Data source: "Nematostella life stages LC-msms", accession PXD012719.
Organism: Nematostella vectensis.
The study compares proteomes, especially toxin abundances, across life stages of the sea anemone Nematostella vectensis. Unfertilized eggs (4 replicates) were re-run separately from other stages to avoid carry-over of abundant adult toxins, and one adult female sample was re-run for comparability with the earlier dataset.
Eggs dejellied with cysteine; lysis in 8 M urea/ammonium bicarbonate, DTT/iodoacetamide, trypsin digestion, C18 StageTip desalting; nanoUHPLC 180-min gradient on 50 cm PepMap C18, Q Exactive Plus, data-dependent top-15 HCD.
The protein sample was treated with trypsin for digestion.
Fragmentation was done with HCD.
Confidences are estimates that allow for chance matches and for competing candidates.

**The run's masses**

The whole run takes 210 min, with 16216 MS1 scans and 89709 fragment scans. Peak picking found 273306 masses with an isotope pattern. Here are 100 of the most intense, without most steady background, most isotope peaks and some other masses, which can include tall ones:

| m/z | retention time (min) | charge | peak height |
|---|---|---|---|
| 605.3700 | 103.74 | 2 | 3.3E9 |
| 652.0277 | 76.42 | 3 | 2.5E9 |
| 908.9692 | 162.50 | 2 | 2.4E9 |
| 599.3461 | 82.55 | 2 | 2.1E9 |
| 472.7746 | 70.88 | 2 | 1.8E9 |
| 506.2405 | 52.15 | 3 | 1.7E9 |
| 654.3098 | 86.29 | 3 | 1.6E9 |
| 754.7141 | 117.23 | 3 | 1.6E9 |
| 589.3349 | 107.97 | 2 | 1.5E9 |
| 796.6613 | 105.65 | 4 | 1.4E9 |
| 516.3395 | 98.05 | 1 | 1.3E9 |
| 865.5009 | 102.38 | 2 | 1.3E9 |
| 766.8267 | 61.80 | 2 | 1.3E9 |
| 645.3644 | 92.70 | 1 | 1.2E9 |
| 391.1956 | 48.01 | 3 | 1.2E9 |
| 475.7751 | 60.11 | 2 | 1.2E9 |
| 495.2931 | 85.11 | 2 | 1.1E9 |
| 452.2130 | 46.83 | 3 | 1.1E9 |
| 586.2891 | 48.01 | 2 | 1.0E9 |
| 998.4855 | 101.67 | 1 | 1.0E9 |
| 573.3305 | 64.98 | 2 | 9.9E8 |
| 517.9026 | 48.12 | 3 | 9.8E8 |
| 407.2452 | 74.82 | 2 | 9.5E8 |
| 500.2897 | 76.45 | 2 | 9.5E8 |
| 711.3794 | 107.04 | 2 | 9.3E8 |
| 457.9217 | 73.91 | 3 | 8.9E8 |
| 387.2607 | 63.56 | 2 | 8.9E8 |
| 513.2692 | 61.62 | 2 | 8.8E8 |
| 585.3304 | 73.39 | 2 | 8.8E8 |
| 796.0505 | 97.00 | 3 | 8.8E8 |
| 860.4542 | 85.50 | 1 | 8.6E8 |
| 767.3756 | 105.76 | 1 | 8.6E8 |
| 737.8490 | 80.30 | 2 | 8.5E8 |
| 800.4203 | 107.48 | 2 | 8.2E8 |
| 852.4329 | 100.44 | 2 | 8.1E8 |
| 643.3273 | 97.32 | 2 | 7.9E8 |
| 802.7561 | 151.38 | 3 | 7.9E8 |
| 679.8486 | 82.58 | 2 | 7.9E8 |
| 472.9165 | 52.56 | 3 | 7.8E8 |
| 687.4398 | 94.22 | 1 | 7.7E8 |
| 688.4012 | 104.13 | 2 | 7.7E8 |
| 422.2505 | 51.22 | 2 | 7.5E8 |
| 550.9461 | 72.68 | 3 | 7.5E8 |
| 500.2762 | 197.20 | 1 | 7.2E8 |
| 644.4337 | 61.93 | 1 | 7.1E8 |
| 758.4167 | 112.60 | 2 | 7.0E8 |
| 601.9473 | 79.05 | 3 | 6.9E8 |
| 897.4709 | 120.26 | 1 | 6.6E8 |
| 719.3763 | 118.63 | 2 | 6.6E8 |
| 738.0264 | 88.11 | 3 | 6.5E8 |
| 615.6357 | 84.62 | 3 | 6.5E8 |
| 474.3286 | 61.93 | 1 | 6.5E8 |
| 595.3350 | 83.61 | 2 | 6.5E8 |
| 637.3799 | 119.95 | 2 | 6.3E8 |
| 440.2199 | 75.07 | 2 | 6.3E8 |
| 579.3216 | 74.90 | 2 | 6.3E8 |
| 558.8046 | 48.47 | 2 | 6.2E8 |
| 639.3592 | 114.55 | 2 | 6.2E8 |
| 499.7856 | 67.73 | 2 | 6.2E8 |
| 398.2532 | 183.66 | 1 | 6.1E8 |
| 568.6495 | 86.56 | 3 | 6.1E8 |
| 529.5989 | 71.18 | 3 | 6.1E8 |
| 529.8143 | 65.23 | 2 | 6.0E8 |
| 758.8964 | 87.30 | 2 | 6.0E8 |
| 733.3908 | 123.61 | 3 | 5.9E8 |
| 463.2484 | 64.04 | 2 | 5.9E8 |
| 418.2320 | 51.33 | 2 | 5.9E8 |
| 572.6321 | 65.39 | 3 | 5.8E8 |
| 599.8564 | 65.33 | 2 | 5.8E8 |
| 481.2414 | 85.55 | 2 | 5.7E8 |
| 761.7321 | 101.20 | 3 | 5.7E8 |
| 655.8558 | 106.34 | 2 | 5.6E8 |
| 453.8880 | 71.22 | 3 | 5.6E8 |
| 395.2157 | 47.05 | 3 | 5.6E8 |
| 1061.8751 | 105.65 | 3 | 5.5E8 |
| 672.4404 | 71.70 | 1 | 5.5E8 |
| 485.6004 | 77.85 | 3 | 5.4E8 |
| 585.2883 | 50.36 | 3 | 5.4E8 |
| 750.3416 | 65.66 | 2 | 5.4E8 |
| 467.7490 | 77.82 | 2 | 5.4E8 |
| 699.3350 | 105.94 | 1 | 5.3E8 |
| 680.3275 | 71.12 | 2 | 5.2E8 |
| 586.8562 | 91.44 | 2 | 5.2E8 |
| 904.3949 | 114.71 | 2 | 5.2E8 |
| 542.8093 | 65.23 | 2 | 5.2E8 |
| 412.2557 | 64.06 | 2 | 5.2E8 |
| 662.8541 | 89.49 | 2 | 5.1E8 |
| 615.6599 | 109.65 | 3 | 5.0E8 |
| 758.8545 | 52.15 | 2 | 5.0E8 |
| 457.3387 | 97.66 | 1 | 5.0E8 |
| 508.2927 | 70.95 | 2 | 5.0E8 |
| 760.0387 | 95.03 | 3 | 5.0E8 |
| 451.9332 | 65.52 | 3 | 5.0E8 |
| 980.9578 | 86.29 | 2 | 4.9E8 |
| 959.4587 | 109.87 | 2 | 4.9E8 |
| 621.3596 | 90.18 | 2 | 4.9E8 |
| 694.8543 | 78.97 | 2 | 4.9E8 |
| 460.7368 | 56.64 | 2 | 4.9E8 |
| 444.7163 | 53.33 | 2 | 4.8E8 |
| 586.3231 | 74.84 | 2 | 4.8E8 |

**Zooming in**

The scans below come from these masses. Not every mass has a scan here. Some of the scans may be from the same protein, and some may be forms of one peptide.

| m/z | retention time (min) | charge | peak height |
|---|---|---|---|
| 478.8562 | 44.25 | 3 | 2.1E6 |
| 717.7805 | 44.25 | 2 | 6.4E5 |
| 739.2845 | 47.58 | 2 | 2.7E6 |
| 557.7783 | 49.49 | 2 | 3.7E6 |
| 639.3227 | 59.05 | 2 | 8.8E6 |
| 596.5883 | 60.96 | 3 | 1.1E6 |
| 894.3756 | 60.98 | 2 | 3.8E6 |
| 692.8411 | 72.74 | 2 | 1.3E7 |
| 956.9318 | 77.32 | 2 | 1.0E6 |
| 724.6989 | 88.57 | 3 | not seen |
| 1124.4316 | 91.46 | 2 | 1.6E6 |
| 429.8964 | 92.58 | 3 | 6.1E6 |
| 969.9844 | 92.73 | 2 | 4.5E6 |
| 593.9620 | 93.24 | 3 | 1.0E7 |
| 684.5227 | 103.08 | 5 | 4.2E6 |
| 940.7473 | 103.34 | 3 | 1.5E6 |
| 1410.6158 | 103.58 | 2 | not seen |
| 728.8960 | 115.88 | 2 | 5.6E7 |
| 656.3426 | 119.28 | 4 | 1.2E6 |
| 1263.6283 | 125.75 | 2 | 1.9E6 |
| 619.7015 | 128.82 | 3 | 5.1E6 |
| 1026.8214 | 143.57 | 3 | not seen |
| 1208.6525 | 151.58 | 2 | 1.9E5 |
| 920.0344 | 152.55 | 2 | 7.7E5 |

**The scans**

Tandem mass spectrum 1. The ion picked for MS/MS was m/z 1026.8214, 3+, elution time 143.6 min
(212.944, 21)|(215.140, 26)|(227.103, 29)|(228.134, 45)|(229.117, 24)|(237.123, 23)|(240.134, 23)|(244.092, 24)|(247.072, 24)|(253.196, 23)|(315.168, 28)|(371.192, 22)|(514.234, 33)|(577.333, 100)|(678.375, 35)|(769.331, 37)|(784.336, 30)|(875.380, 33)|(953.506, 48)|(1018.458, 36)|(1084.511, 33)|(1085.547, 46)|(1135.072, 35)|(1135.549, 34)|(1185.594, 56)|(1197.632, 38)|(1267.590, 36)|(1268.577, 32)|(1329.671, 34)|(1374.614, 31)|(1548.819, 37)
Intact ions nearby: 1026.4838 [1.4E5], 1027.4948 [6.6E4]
Fragment assignments: 577.333 = y5, 678.375 = y6 +T, 953.506 = y8 +FQ, 1197.632 = y10 +LM, 875.380 = b16^2
ID: IVGGNDAMHGEWPWQAMLMFQTPLGYK with an M+1 precursor (low, 60%)
Source protein: Peptidase S1 domain-containing protein (NEMVEDRAFT_v1g93430, A7RU68), if the peptide is right

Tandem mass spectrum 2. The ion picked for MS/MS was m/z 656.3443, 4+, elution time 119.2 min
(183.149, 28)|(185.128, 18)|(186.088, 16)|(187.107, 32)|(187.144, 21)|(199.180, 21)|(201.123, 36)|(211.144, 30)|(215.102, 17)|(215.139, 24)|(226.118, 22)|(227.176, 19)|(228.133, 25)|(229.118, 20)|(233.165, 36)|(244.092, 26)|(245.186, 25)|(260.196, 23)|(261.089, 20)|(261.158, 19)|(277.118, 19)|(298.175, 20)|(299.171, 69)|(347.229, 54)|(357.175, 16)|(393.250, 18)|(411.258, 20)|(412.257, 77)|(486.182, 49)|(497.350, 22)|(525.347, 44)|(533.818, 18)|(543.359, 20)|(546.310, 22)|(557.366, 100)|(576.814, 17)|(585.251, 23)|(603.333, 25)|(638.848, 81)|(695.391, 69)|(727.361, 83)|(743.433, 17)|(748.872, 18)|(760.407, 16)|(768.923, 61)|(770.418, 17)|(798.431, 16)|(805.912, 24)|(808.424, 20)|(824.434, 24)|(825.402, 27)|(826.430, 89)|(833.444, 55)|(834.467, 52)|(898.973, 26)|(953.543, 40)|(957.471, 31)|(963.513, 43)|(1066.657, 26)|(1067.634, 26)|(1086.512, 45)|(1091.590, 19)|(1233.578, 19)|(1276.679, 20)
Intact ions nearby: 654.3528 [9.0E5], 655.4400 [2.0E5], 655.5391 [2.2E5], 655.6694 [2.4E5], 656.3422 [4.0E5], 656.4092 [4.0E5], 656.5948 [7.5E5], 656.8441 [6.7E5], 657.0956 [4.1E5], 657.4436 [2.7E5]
Fragment assignments: 260.196 = y2 +LK, 347.229 = y3 +S, 557.366 = y5 +PI, 834.467 = y7 +NY, 963.513 = y8 +E, 546.310 = y9^2 +K, 603.333 = y10^2 +N, 1276.679 = y11 +A, 638.848 = y11^2, 695.391 = y12^2 +L, 768.923 = y13^2 +F, 833.444 = y14^2 +E, 898.973 = y15^2 +M, 727.361 = b7, 826.430 = b8 +V, 957.471 = b9 +M, 1086.512 = b10 +E, 1233.578 = b11 +F, 760.407 = y13-NH3^2, 824.434 = y14-H2O^2, 808.424 = b8-H2O, 798.431 = a8, 183.149 = internal-LP-CO, 185.128 = internal-LA, 186.088 = internal-AN, 187.107 = internal-DV-CO, 201.123 = internal-IS, 211.144 = internal-LP, 215.102 = internal-DV, 233.165 = internal-FL-CO, 244.092 = internal-EN, 261.089 = internal-ME, 261.158 = internal-FL, 277.118 = internal-EF, 298.175 = internal-PIS, 299.171 = internal-LAN, 411.258 = internal-PISL, 486.182 = internal-PDGTD, 585.251 = internal-PDGTDV
ID: KLPDGTDVMEFLANKENYPISLK (high, 99%)
Source protein: Trafficking protein particle complex subunit (NEMVEDRAFT_v1g234646, A7RYC9)

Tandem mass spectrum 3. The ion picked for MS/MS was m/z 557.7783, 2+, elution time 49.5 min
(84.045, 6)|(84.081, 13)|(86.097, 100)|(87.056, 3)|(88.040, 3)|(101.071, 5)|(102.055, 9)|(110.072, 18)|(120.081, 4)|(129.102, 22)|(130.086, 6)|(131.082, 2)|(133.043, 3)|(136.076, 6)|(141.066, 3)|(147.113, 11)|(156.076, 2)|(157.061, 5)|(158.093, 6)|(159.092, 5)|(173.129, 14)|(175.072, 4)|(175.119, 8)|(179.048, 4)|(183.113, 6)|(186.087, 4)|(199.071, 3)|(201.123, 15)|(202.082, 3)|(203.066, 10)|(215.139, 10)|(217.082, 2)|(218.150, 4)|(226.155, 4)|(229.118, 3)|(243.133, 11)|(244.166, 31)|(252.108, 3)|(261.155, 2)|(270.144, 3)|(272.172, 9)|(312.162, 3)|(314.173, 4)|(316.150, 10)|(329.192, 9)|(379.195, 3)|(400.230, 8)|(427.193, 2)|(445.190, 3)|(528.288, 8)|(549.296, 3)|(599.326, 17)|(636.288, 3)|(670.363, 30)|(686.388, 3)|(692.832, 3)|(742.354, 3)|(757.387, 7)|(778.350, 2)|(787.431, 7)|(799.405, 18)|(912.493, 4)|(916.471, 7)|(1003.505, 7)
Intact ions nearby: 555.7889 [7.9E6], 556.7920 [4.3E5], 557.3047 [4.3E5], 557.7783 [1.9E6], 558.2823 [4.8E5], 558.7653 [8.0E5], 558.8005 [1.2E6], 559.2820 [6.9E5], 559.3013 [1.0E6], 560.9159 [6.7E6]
Fragment assignments: 175.119 = y1 +R, 272.172 = y2 +P, 329.192 = y3 +G, 400.230 = y4 +A, 528.288 = y5 +Q, 599.326 = y6 +A, 670.363 = y7 +A, 799.405 = y8 +E, 912.493 = y9 +L, 203.066 = b2 +SD, 316.150 = b3 +L, 445.190 = b4 +E, 158.093 = y1-NH3, 175.072 = a2, 201.123 = internal-DL-CO, 215.139 = internal-LE-CO, 229.118 = internal-DL, 243.133 = internal-LE, 314.173 = internal-LEA, 84.045 = Imm-E-H2O, 86.097 = Imm-L/I, 88.040 = Imm-D, 101.071 = Imm-Q, 102.055 = Imm-E
ID: SDLEAAQAGPR (high, 99%)
Source protein: AH domain-containing protein (NEMVEDRAFT_v1g80242, A7RFY9)

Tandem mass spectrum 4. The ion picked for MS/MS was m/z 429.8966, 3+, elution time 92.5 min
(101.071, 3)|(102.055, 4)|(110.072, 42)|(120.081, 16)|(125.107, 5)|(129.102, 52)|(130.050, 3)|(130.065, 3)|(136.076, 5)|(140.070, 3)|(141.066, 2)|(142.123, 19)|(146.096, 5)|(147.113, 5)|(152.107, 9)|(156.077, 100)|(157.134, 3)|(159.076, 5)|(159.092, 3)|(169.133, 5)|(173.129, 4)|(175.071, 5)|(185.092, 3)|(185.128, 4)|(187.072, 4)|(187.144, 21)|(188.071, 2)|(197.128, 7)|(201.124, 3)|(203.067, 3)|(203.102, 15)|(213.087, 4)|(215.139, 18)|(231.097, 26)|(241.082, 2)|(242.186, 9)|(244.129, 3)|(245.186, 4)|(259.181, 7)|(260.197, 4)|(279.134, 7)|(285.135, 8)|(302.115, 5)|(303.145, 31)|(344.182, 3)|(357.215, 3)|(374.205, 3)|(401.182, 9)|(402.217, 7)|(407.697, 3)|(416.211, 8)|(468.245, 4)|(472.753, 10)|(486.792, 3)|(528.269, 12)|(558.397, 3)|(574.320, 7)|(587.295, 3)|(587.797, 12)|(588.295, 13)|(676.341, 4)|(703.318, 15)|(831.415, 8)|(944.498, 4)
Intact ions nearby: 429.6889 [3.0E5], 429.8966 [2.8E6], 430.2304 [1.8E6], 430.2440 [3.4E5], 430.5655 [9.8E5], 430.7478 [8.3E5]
Fragment assignments: 156.077 = y1 +H, 303.145 = y2 +F, 402.217 = y3 +V, 588.295 = y4 +W, 703.318 = y5 +D, 831.415 = y6 +K, 416.211 = y6^2, 944.498 = y7 +L, 472.753 = y7^2, 587.797 = y9^2 +TE, 215.139 = b2 +LT, 344.182 = b3 +E, 285.135 = y2-H2O, 407.697 = y6-NH3^2, 528.269 = y8-H2O^2, 197.128 = b2-H2O, 187.144 = a2, 203.102 = internal-TE-CO, 213.087 = internal-TE-H2O, 231.097 = internal-TE, 242.186 = internal-LK, 244.129 = internal-KD, 302.115 = internal-DW, 357.215 = internal-LKD, 401.182 = internal-DWV, 102.055 = Imm-E, 110.072 = Imm-H, 120.081 = Imm-F, 159.092 = Imm-W
ID: LTELKDWVFH (high, 99%)
Source protein: Peptidase S1 domain-containing protein (NEMVEDRAFT_v1g93430, A7RU68)

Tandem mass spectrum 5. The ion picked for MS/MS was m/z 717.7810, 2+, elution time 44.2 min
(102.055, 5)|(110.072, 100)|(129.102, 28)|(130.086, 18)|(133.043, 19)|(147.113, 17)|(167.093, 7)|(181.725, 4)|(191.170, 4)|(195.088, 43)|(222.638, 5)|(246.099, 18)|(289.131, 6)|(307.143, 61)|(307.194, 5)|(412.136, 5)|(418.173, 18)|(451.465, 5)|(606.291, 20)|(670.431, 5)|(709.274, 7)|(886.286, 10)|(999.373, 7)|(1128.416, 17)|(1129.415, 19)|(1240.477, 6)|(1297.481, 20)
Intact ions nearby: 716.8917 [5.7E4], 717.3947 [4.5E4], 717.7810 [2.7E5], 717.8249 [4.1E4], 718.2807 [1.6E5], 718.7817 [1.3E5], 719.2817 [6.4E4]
Fragment assignments: 147.113 = y1 +K, 307.143 = y2 +C(+57.02), 606.291 = y5 +GLE, 1240.477 = y10, 1297.481 = y11 +G, 195.088 = b2 +HG, 412.136 = b4 +C(+57.02)G, 886.286 = b8, 999.373 = b9 +L, 1128.416 = b10 +E, 129.102 = y1-H2O, 130.086 = y1-NH3, 289.131 = y2-H2O, 418.173 = y3-H2O, 167.093 = a2, 709.274 = parent-NH3^2, 102.055 = Imm-E, 110.072 = Imm-H, 133.043 = Imm-C(cam), 1129.415 = b10 iso1
ID: HGC(+57.02)GC(+57.02)QEGLEC(+57.02)K (high, 99%)
Source protein: Uncharacterized protein (NEMVEDRAFT_v1g199838, A7RNS9)

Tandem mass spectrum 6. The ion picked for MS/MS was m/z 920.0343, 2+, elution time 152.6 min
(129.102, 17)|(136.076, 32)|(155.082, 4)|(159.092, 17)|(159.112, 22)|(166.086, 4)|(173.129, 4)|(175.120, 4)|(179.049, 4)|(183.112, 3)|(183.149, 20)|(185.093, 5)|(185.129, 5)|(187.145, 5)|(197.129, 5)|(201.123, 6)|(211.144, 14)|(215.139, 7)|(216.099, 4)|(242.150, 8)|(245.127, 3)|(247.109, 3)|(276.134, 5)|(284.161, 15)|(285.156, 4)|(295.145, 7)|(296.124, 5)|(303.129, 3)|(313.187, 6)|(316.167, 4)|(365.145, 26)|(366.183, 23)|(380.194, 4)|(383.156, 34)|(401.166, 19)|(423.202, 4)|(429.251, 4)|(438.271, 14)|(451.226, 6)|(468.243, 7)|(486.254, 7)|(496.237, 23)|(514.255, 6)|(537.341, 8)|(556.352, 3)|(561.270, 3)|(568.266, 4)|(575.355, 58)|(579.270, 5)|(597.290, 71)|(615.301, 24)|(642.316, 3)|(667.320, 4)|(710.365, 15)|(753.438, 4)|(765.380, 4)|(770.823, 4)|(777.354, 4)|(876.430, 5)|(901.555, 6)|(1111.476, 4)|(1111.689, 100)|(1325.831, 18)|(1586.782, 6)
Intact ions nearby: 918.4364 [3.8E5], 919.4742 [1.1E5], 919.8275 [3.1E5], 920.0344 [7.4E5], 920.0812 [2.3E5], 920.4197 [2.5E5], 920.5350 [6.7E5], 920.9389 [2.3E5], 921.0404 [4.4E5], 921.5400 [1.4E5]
Fragment assignments: 575.355 = y5, 901.555 = y8 +VQV, 1111.689 = y10 +PI, 556.352 = y10^2, 1325.831 = y12 +TL, 401.166 = b4, 514.255 = b5 +I, 615.301 = b6 +T, 129.102 = y1-H2O, 296.124 = b3-H2O, 383.156 = b4-H2O, 496.237 = b5-H2O, 597.290 = b6-H2O, 710.365 = b7-H2O, 185.093 = a2, 173.129 = internal-SI-CO, 183.112 = internal-SI-H2O, 183.149 = internal-LP-CO, 185.129 = internal-AI, 187.145 = internal-IT-CO, 197.129 = internal-VP, 201.123 = internal-SI, 211.144 = internal-LP, 215.139 = internal-IT, 316.167 = internal-PFA, 429.251 = internal-PFAI, 438.271 = internal-PIVQ, 537.341 = internal-PIVQV
ID: (-17.03)-QTTSITLPIVQVPFAIK (fairly high, 90%)
Source protein: Uncharacterized protein (NEMVEDRAFT_v1g199838, A7RNS9)

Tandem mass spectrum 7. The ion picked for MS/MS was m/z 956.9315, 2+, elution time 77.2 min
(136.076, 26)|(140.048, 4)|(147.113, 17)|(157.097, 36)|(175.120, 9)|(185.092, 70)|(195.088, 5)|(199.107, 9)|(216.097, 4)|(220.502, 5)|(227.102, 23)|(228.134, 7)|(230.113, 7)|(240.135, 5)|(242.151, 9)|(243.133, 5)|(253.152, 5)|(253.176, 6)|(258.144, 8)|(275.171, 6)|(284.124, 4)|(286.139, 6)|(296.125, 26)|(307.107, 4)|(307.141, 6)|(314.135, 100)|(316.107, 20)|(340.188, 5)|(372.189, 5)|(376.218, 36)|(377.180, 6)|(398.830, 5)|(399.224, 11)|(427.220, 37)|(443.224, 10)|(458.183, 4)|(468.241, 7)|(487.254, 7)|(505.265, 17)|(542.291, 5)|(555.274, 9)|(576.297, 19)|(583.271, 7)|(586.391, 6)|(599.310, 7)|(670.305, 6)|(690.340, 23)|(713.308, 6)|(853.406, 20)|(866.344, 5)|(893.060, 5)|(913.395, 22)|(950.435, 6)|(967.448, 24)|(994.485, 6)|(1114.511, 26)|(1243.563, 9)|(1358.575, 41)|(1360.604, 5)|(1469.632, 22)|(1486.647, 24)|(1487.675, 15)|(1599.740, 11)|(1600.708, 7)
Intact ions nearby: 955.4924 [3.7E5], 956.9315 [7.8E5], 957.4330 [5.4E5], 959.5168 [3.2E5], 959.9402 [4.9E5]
Fragment assignments: 147.113 = y1 +K, 275.171 = y2 +Q, 376.218 = y3 +T, 505.265 = y4 +E, 576.297 = y5 +A, 690.340 = y6 +N, 853.406 = y7 +Y, 967.448 = y8 +N, 1114.511 = y9 +F, 1243.563 = y10 +E, 1358.575 = y11 +D, 1486.647 = y12 +Q, 1599.740 = y13 +L, 185.092 = b2 +SP, 314.135 = b3 +E, 427.220 = b4 +L, 555.274 = b5 +Q, 670.305 = b6 +D, 258.144 = y2-NH3, 487.254 = y4-H2O, 950.435 = y8-NH3, 1469.632 = y12-NH3, 296.125 = b3-H2O, 157.097 = a2, 286.139 = a3, 399.224 = a4, 199.107 = internal-PE-CO, 227.102 = internal-PE, 230.113 = internal-TQ, 242.151 = internal-LQ, 243.133 = internal-EL, 340.188 = internal-PEL, 583.271 = internal-PELQD, 136.076 = Imm-Y
ID: SPELQDEFNYNAETQK (high, 99%)
Source protein: AH domain-containing protein (NEMVEDRAFT_v1g80242, A7RFY9)

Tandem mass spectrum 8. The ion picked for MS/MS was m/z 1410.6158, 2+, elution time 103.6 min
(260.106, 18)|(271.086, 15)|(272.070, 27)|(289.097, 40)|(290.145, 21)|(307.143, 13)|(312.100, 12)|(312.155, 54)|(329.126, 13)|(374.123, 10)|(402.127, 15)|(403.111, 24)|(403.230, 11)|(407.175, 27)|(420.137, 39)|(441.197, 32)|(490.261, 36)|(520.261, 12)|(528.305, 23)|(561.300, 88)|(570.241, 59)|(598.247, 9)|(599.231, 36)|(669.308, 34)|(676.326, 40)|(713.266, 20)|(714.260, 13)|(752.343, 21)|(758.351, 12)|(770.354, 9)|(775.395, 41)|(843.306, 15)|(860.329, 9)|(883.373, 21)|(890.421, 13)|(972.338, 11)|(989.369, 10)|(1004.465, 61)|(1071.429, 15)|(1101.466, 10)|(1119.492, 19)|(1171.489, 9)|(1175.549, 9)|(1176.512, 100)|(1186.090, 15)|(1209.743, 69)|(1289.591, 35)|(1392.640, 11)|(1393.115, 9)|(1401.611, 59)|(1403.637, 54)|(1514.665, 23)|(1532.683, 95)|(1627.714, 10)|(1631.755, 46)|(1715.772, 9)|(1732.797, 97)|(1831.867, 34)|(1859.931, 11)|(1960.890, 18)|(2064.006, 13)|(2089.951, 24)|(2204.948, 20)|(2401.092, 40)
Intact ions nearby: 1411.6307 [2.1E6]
Fragment assignments: 290.145 = y2 +RD, 403.230 = y3 +I, 490.261 = y4 +S, 561.300 = y5 +A, 676.326 = y6 +D, 775.395 = y7 +V, 890.421 = y8 +D, 1004.465 = y9 +N, 1119.492 = y10 +D, 1176.512 = y11 +G, 1289.591 = y12 +L, 1403.637 = y13 +N, 1532.683 = y14 +E, 1631.755 = y15 +V, 1732.797 = y16 +T, 1831.867 = y17 +V, 2089.951 = y19 +EE, 2401.092 = y22 +PVD, 289.097 = b2 +QC(+57.02), 420.137 = b3 +M, 860.329 = b7, 989.369 = b8 +E, 1514.665 = y14-H2O, 1715.772 = y16-NH3, 271.086 = b2-H2O, 272.070 = b2-NH3, 402.127 = b3-H2O, 403.111 = b3-NH3, 598.247 = b5-H2O, 599.231 = b5-NH3, 714.260 = b6-NH3, 843.306 = b7-NH3, 972.338 = b8-NH3, 1401.611 = parent-H2O^2, 312.155 = internal-PVD, 374.123 = internal-DEE, 441.197 = internal-PVDE, 570.241 = internal-PVDEE, 669.308 = internal-PVDEEV
ID: QC(+57.02)MPVDEEVTVENLGDNDVDASIRD (high, 99%)
Source protein: Uncharacterized protein (NEMVEDRAFT_v1g199838, A7RNS9)

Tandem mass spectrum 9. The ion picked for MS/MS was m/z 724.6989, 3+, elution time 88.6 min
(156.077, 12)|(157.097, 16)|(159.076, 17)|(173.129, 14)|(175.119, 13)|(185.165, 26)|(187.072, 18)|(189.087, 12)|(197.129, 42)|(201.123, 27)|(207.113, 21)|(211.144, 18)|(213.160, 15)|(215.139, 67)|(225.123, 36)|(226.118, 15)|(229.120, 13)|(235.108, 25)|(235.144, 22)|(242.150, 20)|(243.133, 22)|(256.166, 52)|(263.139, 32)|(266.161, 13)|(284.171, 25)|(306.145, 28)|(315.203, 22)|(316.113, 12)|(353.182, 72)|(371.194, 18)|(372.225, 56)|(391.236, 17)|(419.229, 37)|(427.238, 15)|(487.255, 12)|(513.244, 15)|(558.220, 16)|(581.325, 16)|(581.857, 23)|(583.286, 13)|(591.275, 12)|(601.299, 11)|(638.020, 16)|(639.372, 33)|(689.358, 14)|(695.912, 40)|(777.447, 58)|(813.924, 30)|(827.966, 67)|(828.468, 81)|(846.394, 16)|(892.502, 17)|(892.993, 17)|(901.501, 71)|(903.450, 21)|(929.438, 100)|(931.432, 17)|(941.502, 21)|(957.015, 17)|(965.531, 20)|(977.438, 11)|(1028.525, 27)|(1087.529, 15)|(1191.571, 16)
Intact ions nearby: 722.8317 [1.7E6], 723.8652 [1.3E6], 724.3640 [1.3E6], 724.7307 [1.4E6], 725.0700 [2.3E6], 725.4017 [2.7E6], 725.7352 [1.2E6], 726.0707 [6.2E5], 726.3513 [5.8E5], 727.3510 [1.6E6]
Fragment assignments: 175.119 = y1 +R, 1087.529 = y9, 813.924 = y14^2, 187.072 = b2 +DA, 316.113 = b3 +E, 159.076 = a2
ID: DAEEVPMVLVGNKC(+57.02)DLPQR with an M+2 precursor (low, 40%)
Source protein: small monomeric GTPase (NEMVEDRAFT_v1g247341, A7STP5), if the peptide is right

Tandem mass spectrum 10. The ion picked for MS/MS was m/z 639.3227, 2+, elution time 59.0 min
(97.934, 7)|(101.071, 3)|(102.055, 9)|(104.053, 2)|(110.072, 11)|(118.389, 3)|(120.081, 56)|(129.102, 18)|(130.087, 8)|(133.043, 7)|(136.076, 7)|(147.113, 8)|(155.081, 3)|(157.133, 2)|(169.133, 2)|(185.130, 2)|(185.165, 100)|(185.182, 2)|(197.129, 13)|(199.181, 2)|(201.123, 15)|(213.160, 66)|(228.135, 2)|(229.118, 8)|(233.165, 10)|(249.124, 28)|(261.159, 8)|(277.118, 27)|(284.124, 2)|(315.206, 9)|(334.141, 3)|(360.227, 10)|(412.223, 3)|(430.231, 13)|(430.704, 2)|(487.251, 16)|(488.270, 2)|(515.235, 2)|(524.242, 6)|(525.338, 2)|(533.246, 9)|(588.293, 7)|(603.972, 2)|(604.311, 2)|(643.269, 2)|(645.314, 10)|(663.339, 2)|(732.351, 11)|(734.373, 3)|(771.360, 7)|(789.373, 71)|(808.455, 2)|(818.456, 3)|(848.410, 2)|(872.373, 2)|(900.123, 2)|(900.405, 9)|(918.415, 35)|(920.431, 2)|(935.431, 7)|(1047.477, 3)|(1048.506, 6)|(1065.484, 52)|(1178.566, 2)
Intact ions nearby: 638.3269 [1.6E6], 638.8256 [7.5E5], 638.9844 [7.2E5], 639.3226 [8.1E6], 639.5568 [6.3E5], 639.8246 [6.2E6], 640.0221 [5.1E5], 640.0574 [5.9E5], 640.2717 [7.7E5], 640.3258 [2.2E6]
Fragment assignments: 147.113 = y1 +K, 430.231 = y4 +PGE, 487.251 = y5 +G, 588.293 = y6 +T, 645.314 = y7 +G, 732.351 = y8 +S, 789.373 = y9 +G, 918.415 = y10 +E, 1065.484 = y11 +F, 533.246 = y11^2, 1178.566 = y12 +L, 213.160 = b2 +VL, 360.227 = b3 +F, 848.410 = b9, 129.102 = y1-H2O, 130.087 = y1-NH3, 412.223 = y4-H2O, 771.360 = y9-H2O, 900.405 = y10-H2O, 1047.477 = y11-H2O, 524.242 = y11-H2O^2, 185.165 = a2, 155.081 = internal-GP, 233.165 = internal-LF-CO, 249.124 = internal-FE-CO, 261.159 = internal-LF, 277.118 = internal-FE, 284.124 = internal-PGE, 334.141 = internal-FEG, 102.055 = Imm-E, 120.081 = Imm-F
ID: VLFEGSGTGPGEK (high, 99%)
Source protein: V-type proton ATPase subunit (NEMVEDRAFT_v1g128006, A7SQT8)

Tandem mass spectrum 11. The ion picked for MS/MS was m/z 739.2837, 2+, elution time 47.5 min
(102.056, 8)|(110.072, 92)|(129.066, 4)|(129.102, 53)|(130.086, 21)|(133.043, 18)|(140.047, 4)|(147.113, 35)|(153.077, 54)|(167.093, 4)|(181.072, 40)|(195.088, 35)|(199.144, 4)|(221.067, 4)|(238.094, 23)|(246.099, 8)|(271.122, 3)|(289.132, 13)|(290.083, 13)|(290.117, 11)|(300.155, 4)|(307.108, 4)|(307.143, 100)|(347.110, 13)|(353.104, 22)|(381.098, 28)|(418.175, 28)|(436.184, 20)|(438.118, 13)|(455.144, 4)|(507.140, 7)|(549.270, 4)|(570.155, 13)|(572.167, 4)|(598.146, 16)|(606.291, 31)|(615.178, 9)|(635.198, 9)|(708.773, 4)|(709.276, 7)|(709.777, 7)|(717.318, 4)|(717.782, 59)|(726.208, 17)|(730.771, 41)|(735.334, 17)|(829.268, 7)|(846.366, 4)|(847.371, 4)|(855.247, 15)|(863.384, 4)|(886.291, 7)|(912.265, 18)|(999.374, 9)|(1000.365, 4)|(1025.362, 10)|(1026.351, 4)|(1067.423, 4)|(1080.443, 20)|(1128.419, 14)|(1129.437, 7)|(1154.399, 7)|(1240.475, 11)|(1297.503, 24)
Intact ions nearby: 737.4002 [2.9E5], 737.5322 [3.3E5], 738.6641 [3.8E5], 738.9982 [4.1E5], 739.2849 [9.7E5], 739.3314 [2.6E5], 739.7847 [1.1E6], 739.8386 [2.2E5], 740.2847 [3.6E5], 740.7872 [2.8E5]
Relative to scan 5, this peptide measures about 43.01 Da heavier. Shared peaks include scan 5's y1, y2, y5, y10 and y11. Moved by the same mass: that scan's b2 to 238.094, b4 to 455.144.
Fragment assignments: 147.113 = y1 +K, 307.143 = y2 +C(+57.02), 436.184 = y3 +E, 549.270 = y4 +L, 606.291 = y5 +G, 735.334 = y6 +E, 1080.443 = y9 +GC(+57.02)Q, 1240.475 = y10 +C(+57.02), 1297.503 = y11 +G, 181.072 = b1 +(+43.01)-H, 238.094 = b2 +G, 455.144 = b4 +C(+57.02)G, 615.178 = b5 +C(+57.02), 129.102 = y1-H2O, 130.086 = y1-NH3, 289.132 = y2-H2O, 290.117 = y2-NH3, 418.175 = y3-H2O, 717.318 = y6-H2O, 846.366 = y7-NH3, 726.208 = b6-NH3, 855.247 = b7-NH3, 912.265 = b8-NH3, 1025.362 = b9-NH3, 1154.399 = b10-NH3, 153.077 = a1, 730.771 = parent-NH3^2, 300.155 = internal-EGL, 102.056 = Imm-E, 110.072 = Imm-H, 133.043 = Imm-C(cam), 847.371 = y7-NH3 iso1
ID: (+43.01)-HGC(+57.02)GC(+57.02)QEGLEC(+57.02)K (fairly high, 90%)
Source protein: Uncharacterized protein (NEMVEDRAFT_v1g199838, A7RNS9)

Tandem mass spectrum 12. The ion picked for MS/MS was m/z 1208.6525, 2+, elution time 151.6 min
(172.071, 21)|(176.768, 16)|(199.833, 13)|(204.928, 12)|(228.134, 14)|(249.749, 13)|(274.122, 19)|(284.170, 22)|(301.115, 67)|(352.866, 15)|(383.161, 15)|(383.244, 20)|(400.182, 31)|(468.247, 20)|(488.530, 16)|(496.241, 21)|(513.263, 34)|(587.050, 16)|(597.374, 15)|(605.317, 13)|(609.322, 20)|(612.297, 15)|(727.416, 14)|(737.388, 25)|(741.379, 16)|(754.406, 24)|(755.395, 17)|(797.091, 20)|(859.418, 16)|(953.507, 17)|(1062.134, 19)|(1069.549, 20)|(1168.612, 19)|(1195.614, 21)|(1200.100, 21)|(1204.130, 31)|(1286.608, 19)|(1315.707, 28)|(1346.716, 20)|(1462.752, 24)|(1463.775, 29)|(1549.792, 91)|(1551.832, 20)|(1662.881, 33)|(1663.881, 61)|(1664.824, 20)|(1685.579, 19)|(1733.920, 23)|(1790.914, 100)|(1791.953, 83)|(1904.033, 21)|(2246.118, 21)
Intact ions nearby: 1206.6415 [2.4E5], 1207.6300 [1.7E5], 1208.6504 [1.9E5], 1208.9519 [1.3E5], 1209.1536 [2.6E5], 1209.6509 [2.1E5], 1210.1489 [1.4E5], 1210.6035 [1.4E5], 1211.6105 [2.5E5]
Fragment assignments: 284.170 = y2 +HK, 383.244 = y3 +V, 597.374 = y5 +TL, 1168.612 = y10, 1315.707 = y11 +F, 1462.752 = y12 +F, 1549.792 = y13 +S, 1662.881 = y14 +L, 1733.920 = y15 +A, 1790.914 = y16 +G, 1904.033 = y17 +L, 172.071 = b2 +NG, 301.115 = b3 +E, 400.182 = b4 +V, 513.263 = b5 +L, 754.406 = b8 +LGA, 1463.775 = b14, 383.161 = b4-NH3, 496.241 = b5-NH3, 609.322 = b6-NH3, 737.388 = b8-NH3, 228.134 = internal-NL, 1663.881 = y14 iso1
ID: NGEVLLGALSFFNTNLETLVHK (high, 99%)
Source protein: AH domain-containing protein (NEMVEDRAFT_v1g80242, A7RFY9)

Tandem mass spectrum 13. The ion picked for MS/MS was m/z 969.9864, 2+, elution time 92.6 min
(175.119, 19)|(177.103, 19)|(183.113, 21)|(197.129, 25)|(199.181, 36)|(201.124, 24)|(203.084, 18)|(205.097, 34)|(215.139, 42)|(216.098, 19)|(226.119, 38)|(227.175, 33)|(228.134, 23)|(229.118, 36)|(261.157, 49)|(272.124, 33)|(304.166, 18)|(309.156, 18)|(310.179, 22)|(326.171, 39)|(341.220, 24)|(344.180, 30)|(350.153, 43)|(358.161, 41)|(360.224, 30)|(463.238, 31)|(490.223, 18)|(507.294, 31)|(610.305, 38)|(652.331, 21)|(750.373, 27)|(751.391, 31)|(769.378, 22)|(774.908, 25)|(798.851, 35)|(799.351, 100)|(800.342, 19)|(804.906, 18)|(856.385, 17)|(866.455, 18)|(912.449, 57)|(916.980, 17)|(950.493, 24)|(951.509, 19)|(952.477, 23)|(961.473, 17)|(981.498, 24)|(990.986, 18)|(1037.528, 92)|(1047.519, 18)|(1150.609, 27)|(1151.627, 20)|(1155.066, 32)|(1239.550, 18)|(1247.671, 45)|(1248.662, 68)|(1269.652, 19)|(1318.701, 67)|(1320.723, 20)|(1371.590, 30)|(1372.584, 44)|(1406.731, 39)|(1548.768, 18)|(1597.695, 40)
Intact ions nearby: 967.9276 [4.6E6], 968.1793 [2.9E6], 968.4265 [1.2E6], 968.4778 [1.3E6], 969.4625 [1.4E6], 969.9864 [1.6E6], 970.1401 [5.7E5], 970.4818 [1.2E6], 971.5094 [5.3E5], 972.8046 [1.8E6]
Fragment assignments: 310.179 = y2 +YK, 652.331 = y5 +ENV, 950.493 = y8 +AQV, 1037.528 = y9 +S, 1150.609 = y10 +I, 1318.701 = y12 +PA, 205.097 = b2 +GF, 304.166 = b3 +V, 177.103 = a2
ID: GFVSDNPAISAQVENVYK with an M+1 precursor (fairly high, 90%)
Apparently also in the isolation window: IINPQGGDNYDLFEEGR [z=2] - 175.119 = y1, 227.175 = b2, 341.220 = b3, 490.223 = y4, 750.373 = y6, 1371.590 = y12

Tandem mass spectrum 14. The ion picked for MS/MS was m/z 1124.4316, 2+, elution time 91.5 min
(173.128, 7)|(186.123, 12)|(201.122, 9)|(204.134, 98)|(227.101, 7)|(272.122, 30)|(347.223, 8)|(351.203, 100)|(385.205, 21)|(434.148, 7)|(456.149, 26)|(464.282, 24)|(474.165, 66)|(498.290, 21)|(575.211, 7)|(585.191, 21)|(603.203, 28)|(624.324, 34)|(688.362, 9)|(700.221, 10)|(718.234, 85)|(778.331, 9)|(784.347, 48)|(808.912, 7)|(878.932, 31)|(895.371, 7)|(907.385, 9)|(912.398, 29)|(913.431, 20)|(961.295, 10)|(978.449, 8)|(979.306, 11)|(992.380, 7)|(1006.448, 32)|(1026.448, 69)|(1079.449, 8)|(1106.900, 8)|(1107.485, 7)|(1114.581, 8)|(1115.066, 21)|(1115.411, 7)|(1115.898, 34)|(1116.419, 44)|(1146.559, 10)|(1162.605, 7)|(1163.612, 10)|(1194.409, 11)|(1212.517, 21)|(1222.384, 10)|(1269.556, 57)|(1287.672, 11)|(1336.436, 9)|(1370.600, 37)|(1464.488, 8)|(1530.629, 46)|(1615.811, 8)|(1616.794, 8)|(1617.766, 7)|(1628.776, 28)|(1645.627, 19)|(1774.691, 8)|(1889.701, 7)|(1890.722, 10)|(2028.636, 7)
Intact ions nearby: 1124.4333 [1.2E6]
Fragment assignments: 204.134 = y2 +GK, 351.203 = y3 +F, 464.282 = y4 +L, 624.324 = y5 +C(+57.02), 784.347 = y6 +C(+57.02), 912.398 = y7 +Q, 1026.448 = y8 +N, 1212.517 = y9 +W, 1269.556 = y10 +G, 1370.600 = y11 +T, 1530.629 = y12 +C(+57.02), 1645.627 = y13 +D, 1774.691 = y14 +E, 1889.701 = y15 +D, 474.165 = b4, 603.203 = b5 +E, 718.234 = b6 +D, 979.306 = b8 +C(+57.02)T, 1336.436 = b11 +GWN, 1464.488 = b12 +Q, 186.123 = y2-H2O, 895.371 = y7-NH3, 456.149 = b4-H2O, 585.191 = b5-H2O, 700.221 = b6-H2O, 961.295 = b8-H2O, 575.211 = a5, 1115.411 = parent-H2O^2, 1115.898 = parent-NH3^2
ID: C(+39.99)SKDEDC(+57.02)TGWNQC(+57.02)C(+57.02)LFGK (medium, 70%)
Source protein: Uncharacterized protein (NEMVEDRAFT_v1g199838, A7RNS9), if the peptide is right

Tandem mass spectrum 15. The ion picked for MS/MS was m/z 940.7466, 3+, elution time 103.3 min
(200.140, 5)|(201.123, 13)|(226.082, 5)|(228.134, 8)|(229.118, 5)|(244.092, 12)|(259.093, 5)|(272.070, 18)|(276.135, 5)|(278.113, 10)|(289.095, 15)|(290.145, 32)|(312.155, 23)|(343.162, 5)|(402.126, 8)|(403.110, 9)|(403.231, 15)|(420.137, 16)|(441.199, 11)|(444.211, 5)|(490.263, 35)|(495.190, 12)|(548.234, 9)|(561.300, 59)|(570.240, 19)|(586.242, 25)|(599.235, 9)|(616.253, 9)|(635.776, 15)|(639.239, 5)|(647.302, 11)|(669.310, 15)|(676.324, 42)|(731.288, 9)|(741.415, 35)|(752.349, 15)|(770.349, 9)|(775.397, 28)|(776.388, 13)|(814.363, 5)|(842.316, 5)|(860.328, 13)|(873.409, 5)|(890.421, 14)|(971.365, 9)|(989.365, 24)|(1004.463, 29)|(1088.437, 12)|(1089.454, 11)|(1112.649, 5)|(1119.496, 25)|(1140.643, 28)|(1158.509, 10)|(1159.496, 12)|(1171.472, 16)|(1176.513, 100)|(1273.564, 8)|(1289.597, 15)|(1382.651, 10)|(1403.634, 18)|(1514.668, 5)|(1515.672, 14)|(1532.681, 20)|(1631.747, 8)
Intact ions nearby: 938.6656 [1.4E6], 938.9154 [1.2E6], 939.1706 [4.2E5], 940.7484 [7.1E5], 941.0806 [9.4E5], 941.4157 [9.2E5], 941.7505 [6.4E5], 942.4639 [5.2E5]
Same neutral mass as scan 8, at another charge and at about the same time. Recurring here: that scan's y8, y9, y10, y11, y12, y13, y14 and y15.
Fragment assignments: 290.145 = y2 +RD, 403.231 = y3 +I, 490.263 = y4 +S, 561.300 = y5 +A, 676.324 = y6 +D, 775.397 = y7 +V, 890.421 = y8 +D, 1004.463 = y9 +N, 1119.496 = y10 +D, 1176.513 = y11 +G, 1289.597 = y12 +L, 1403.634 = y13 +N, 1532.681 = y14 +E, 1631.747 = y15 +V, 289.095 = b2 +QC(+57.02), 420.137 = b3 +M, 616.253 = b5 +PV, 731.288 = b6 +D, 860.328 = b7 +E, 989.365 = b8 +E, 1088.437 = b9 +V, 873.409 = y8-NH3, 1158.509 = y11-H2O, 1159.496 = y11-NH3, 1514.668 = y14-H2O, 1515.672 = y14-NH3, 272.070 = b2-NH3, 402.126 = b3-H2O, 403.110 = b3-NH3, 599.235 = b5-NH3, 842.316 = b7-H2O, 971.365 = b8-H2O, 1171.472 = b10-H2O, 200.140 = internal-NL-CO, 201.123 = internal-VT, 226.082 = internal-EN-H2O, 228.134 = internal-NL, 229.118 = internal-EV, 244.092 = internal-EN, 259.093 = internal-EE, 312.155 = internal-PVD, 343.162 = internal-VEN, 441.199 = internal-PVDE, 444.211 = internal-TVEN, 570.240 = internal-PVDEE, 669.310 = internal-PVDEEV
ID: QC(+57.02)MPVDEEVTVENLGDNDVDASIRD (high, 99%)
Source protein: Uncharacterized protein (NEMVEDRAFT_v1g199838, A7RNS9)

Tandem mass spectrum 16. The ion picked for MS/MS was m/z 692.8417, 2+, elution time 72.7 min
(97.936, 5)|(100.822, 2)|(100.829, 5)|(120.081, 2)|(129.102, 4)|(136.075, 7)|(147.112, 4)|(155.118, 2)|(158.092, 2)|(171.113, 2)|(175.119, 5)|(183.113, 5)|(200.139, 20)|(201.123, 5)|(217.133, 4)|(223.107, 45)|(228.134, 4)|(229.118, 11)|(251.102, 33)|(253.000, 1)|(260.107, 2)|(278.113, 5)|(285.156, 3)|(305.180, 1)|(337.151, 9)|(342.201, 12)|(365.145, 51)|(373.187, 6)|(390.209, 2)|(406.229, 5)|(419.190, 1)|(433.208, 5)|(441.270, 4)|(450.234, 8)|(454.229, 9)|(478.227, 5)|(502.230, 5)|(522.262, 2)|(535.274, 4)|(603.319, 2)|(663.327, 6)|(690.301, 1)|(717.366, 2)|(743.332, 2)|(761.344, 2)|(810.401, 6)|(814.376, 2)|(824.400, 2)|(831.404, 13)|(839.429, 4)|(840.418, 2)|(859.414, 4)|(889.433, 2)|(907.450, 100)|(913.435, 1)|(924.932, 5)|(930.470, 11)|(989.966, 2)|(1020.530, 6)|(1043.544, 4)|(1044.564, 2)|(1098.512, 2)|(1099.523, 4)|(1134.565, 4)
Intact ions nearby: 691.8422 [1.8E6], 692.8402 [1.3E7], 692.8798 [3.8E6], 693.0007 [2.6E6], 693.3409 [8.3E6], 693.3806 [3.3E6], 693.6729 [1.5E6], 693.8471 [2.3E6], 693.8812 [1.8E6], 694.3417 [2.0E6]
Fragment assignments: 147.112 = y1 +K, 305.180 = y3 +SA, 406.229 = y4 +T, 535.274 = y5 +E, 663.327 = y6 +Q, 810.401 = y7 +F, 907.450 = y8 +P, 454.229 = y8^2, 1020.530 = y9 +I, 1134.565 = y10 +N, 251.102 = b2 +SY, 365.145 = b3 +N, 478.227 = b4 +I, 129.102 = y1-H2O, 200.139 = y2-H2O, 201.123 = y2-NH3, 889.433 = y8-H2O, 223.107 = a2, 337.151 = a3, 450.234 = a4, 228.134 = internal-NI, 278.113 = internal-YN, 373.187 = internal-PFQ, 502.230 = internal-PFQE, 120.081 = Imm-F, 136.075 = Imm-Y
ID: SYNIPFQETSAK (high, 99%)
Source protein: small monomeric GTPase (NEMVEDRAFT_v1g247341, A7STP5)

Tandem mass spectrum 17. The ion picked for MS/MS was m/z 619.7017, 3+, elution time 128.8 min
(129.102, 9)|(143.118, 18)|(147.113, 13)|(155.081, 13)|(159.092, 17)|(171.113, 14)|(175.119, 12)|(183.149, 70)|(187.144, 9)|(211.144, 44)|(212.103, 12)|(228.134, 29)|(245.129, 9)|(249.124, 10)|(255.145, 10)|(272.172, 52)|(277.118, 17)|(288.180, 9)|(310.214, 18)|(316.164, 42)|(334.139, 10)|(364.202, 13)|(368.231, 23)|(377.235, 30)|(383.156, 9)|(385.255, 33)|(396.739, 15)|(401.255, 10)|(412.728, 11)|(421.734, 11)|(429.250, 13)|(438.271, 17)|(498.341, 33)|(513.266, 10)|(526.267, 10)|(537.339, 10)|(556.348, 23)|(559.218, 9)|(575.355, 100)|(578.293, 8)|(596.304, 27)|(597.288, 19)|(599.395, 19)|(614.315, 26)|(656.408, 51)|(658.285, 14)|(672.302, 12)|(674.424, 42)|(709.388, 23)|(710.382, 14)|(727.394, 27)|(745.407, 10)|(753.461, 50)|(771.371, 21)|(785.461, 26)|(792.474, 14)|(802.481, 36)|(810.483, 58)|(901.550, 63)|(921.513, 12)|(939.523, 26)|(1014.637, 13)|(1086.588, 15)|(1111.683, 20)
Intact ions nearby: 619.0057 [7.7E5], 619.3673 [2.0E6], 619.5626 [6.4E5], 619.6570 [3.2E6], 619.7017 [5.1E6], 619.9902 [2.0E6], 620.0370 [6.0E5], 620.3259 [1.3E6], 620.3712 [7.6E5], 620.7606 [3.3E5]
Fragment assignments: 147.113 = y1 +K, 575.355 = y5, 288.180 = y5^2, 674.424 = y6 +V, 802.481 = y7 +Q, 901.550 = y8 +V, 1014.637 = y9 +I, 1111.683 = y10 +P, 556.348 = y10^2, 745.407 = b7, 129.102 = y1-H2O, 785.461 = y7-NH3, 212.103 = b2-H2O, 513.266 = b5-H2O, 614.315 = b6-H2O, 727.394 = b7-H2O, 310.214 = internal-PIV, 316.164 = internal-PFA, 429.250 = internal-PFAI, 438.271 = internal-PIVQ, 537.339 = internal-PIVQV
ID: QTTSITLPIVQVPFAIK with an M+1 precursor (fairly high, 90%)
Source protein: Uncharacterized protein (NEMVEDRAFT_v1g199838, A7RNS9)

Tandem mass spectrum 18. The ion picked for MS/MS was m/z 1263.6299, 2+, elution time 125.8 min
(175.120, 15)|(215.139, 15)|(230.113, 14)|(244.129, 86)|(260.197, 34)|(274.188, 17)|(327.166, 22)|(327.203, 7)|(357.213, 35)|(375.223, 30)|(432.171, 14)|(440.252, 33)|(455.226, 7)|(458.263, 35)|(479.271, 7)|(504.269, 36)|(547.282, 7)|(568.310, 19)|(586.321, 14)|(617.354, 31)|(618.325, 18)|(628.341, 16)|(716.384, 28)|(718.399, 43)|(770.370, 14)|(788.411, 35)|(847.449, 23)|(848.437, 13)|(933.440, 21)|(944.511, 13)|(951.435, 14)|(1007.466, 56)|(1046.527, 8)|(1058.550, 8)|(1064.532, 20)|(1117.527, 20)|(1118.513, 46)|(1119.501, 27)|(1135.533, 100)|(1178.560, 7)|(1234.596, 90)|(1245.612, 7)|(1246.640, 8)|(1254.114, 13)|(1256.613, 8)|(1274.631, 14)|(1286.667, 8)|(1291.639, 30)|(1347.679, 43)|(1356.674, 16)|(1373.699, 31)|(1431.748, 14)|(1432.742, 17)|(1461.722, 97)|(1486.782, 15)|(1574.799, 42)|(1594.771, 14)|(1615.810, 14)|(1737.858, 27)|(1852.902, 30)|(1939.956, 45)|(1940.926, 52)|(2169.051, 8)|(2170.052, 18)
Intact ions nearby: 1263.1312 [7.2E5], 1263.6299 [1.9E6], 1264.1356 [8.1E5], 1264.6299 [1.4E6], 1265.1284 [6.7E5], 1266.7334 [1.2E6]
Fragment assignments: 260.197 = y2 +LK, 375.223 = y3 +D, 504.269 = y4 +E, 617.354 = y5 +L, 718.399 = y6 +T, 847.449 = y7 +E, 1007.466 = y8 +C(+57.02), 1135.533 = y9 +Q, 1234.596 = y10 +V, 1347.679 = y11 +L, 1461.722 = y12 +N, 1574.799 = y13 +L, 1737.858 = y14 +Y, 1852.902 = y15 +D, 1939.956 = y16 +S, 2169.051 = y18 +TQ, 244.129 = b3 +SGV, 357.213 = b4 +L, 458.263 = b5 +T, 586.321 = b6 +Q, 951.435 = b9 +SDY, 1064.532 = b10 +L, 1178.560 = b11 +N, 1291.639 = b12 +L, 1117.527 = y9-H2O, 1118.513 = y9-NH3, 440.252 = b5-H2O, 568.310 = b6-H2O, 770.370 = b8-H2O, 933.440 = b9-H2O, 1046.527 = b10-H2O, 1274.631 = b12-NH3, 1373.699 = b13-NH3, 1254.114 = parent-H2O^2, 215.139 = internal-LT, 230.113 = internal-TQ, 327.203 = internal-NLV, 432.171 = internal-TQSD, 2170.052 = y18 iso1
ID: SGVLTQSDYLNLVQC(+57.02)ETLEDLK with an M+1 precursor (high, 99%)
Source protein: V-type proton ATPase subunit (NEMVEDRAFT_v1g128006, A7SQT8)

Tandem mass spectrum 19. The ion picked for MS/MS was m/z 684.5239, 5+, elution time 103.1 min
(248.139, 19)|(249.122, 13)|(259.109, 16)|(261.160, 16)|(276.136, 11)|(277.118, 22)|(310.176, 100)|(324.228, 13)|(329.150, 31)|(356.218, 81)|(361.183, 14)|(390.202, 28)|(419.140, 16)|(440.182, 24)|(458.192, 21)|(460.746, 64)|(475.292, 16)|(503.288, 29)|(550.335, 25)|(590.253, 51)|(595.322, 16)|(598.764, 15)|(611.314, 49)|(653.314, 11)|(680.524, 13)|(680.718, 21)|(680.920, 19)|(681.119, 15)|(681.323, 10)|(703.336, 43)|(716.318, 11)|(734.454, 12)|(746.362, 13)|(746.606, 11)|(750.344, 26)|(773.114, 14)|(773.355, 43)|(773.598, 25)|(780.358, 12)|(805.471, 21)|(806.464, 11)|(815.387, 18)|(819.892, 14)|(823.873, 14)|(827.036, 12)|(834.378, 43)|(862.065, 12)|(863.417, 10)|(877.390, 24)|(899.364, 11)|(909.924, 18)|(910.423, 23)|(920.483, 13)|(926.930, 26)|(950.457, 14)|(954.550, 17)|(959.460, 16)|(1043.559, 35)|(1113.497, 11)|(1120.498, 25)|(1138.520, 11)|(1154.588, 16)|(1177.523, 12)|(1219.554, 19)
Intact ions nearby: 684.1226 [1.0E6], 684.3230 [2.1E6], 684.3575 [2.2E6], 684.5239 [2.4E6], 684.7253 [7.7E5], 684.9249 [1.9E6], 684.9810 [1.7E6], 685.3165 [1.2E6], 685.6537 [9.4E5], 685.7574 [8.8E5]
Fragment assignments: 310.176 = y2 +YK, 920.483 = y7, 460.746 = y7^2, 780.358 = y12^2, 823.873 = y13^2 +S, 909.924 = y15^2 +TA, 959.460 = y16^2 +V, 773.355 = y19^3 +DWV, 862.065 = y21^3 +HE, 276.136 = b2 +QF, 750.344 = b13^2, 703.336 = y11-NH3^2, 950.457 = y16-H2O^2, 259.109 = b2-NH3, 419.140 = b3-NH3, 716.318 = b7-H2O, 815.387 = b8-H2O, 598.764 = b11-H2O^2, 877.390 = b16-NH3^2, 248.139 = a2, 680.524 = parent-H2O^5, 680.718 = parent-NH3^5, 680.920 = parent-NH3^5 iso1, 681.119 = parent-NH3^5 iso2, 681.323 = parent-NH3^5 iso3, 910.423 = y15^2 iso1
ID: QFC(+57.02)GGALVHEDWVVTASHC(+57.02)INDIRPEDYK with an M+2 precursor (fairly high, 90%)
Source protein: Peptidase S1 domain-containing protein (NEMVEDRAFT_v1g93430, A7RU68)

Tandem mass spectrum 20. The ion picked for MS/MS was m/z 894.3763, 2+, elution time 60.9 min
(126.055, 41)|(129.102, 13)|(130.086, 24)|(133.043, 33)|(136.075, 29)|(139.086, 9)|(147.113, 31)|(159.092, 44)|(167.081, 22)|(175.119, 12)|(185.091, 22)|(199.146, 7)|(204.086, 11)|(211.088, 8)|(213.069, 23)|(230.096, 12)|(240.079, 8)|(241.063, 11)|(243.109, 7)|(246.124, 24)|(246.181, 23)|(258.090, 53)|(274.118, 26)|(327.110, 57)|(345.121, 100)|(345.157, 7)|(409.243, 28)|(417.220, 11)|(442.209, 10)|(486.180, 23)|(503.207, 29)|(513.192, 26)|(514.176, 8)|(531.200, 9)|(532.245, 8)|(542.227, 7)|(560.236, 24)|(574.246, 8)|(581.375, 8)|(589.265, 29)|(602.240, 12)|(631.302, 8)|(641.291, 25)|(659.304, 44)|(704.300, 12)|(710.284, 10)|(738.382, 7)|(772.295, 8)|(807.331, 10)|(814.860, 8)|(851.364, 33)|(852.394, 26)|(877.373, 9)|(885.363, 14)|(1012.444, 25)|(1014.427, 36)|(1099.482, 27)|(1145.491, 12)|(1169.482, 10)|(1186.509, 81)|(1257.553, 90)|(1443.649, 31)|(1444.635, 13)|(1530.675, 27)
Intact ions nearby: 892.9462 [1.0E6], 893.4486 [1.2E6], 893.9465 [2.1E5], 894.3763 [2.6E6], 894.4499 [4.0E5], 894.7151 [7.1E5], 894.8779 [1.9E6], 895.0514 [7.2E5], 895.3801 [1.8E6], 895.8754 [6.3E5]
Fragment assignments: 147.113 = y1 +K, 246.181 = y2 +V, 409.243 = y3 +Y, 738.382 = y6 +SNQ, 1012.444 = y8 +C(+57.02)N, 1099.482 = y9 +S, 1186.509 = y10 +S, 1257.553 = y11 +A, 1443.649 = y12 +W, 1530.675 = y13 +S, 258.090 = b2 +C(+57.02)P, 345.121 = b3 +S, 531.200 = b4 +W, 602.240 = b5 +A, 129.102 = y1-H2O, 130.086 = y1-NH3, 1169.482 = y10-NH3, 240.079 = b2-H2O, 327.110 = b3-H2O, 513.192 = b4-H2O, 133.043 = a1, 230.096 = a2, 503.207 = a4, 574.246 = a5, 885.363 = parent-H2O^2, 167.081 = internal-PS-H2O, 185.091 = internal-PS, 243.109 = internal-NQ, 246.124 = internal-SW-CO, 274.118 = internal-SW, 345.157 = internal-SWA, 442.209 = internal-PSWA, 136.075 = Imm-Y, 159.092 = Imm-W
ID: C(+57.02)PSWASSC(+57.02)NSNQYVK (high, 99%)
Source protein: ShKT domain-containing protein (NEMVEDRAFT_v1g204952, A7S0M3)

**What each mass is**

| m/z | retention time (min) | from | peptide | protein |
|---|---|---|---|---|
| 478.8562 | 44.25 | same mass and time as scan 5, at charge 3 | HGC(+57.02)GC(+57.02)QEGLEC(+57.02)K | Uncharacterized protein (A7RNS9) |
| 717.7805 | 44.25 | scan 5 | HGC(+57.02)GC(+57.02)QEGLEC(+57.02)K | Uncharacterized protein (A7RNS9) |
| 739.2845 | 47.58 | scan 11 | (+43.01)-HGC(+57.02)GC(+57.02)QEGLEC(+57.02)K | Uncharacterized protein (A7RNS9) |
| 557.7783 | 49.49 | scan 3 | SDLEAAQAGPR | AH domain-containing protein (A7RFY9) |
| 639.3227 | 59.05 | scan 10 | VLFEGSGTGPGEK | V-type proton ATPase subunit (A7SQT8) |
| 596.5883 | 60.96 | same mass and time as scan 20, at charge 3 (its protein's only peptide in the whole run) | C(+57.02)PSWASSC(+57.02)NSNQYVK | ShKT domain-containing protein (A7S0M3) (rests on one peptide) |
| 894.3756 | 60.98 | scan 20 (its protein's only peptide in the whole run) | C(+57.02)PSWASSC(+57.02)NSNQYVK | ShKT domain-containing protein (A7S0M3) (rests on one peptide) |
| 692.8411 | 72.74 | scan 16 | SYNIPFQETSAK | small monomeric GTPase (A7STP5) |
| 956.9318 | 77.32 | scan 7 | SPELQDEFNYNAETQK | AH domain-containing protein (A7RFY9) |
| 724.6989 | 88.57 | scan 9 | DAEEVPMVLVGNKC(+57.02)DLPQR with an M+2 precursor (only a guess) | small monomeric GTPase (A7STP5), if the peptide is right |
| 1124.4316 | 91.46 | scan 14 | C(+39.99)SKDEDC(+57.02)TGWNQC(+57.02)C(+57.02)LFGK (uncertain) | Uncharacterized protein (A7RNS9), if the peptide is right |
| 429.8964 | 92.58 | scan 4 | LTELKDWVFH | Peptidase S1 domain-containing protein (A7RU68) |
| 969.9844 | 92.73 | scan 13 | GFVSDNPAISAQVENVYK with an M+1 precursor | - |
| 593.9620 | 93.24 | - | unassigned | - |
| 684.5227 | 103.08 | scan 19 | QFC(+57.02)GGALVHEDWVVTASHC(+57.02)INDIRPEDYK with an M+2 precursor | Peptidase S1 domain-containing protein (A7RU68) |
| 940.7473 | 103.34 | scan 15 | QC(+57.02)MPVDEEVTVENLGDNDVDASIRD | Uncharacterized protein (A7RNS9) |
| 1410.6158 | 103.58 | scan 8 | QC(+57.02)MPVDEEVTVENLGDNDVDASIRD | Uncharacterized protein (A7RNS9) |
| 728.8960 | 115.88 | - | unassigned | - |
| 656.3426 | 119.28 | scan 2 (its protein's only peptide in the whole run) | KLPDGTDVMEFLANKENYPISLK | Trafficking protein particle complex subunit (A7RYC9) (rests on one peptide) |
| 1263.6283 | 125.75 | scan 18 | SGVLTQSDYLNLVQC(+57.02)ETLEDLK with an M+1 precursor | V-type proton ATPase subunit (A7SQT8) |
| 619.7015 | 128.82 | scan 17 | QTTSITLPIVQVPFAIK with an M+1 precursor | Uncharacterized protein (A7RNS9) |
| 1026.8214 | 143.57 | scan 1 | IVGGNDAMHGEWPWQAMLMFQTPLGYK with an M+1 precursor (uncertain) | Peptidase S1 domain-containing protein (A7RU68), if the peptide is right |
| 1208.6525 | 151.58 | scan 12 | NGEVLLGALSFFNTNLETLVHK | AH domain-containing protein (A7RFY9) |
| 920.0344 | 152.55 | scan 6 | (-17.03)-QTTSITLPIVQVPFAIK | Uncharacterized protein (A7RNS9) |

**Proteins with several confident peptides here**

- Scans 3, 7 and 12: 3 peptides of AH domain-containing protein (NEMVEDRAFT_v1g80242, A7RFY9). These scans cover residues 85-100, 105-126 and 150-160 of its 250 residues.
- Scans 4 and 19: 2 peptides of Peptidase S1 domain-containing protein (NEMVEDRAFT_v1g93430, A7RU68). These scans cover residues 38-66 and 239-248 of its 254 residues. Scan 1 may belong here too.
- Scans 5, 6, 8, 11, 15 and 17: 3 peptides of Uncharacterized protein (NEMVEDRAFT_v1g199838, A7RNS9). These scans cover residues 64-75, 92-116 and 171-187 of its 199 residues. Scan 14 may belong here too.
- Scans 10 and 18: 2 peptides of V-type proton ATPase subunit (NEMVEDRAFT_v1g128006, A7SQT8). These scans cover residues 25-46 and 276-288 of its 351 residues.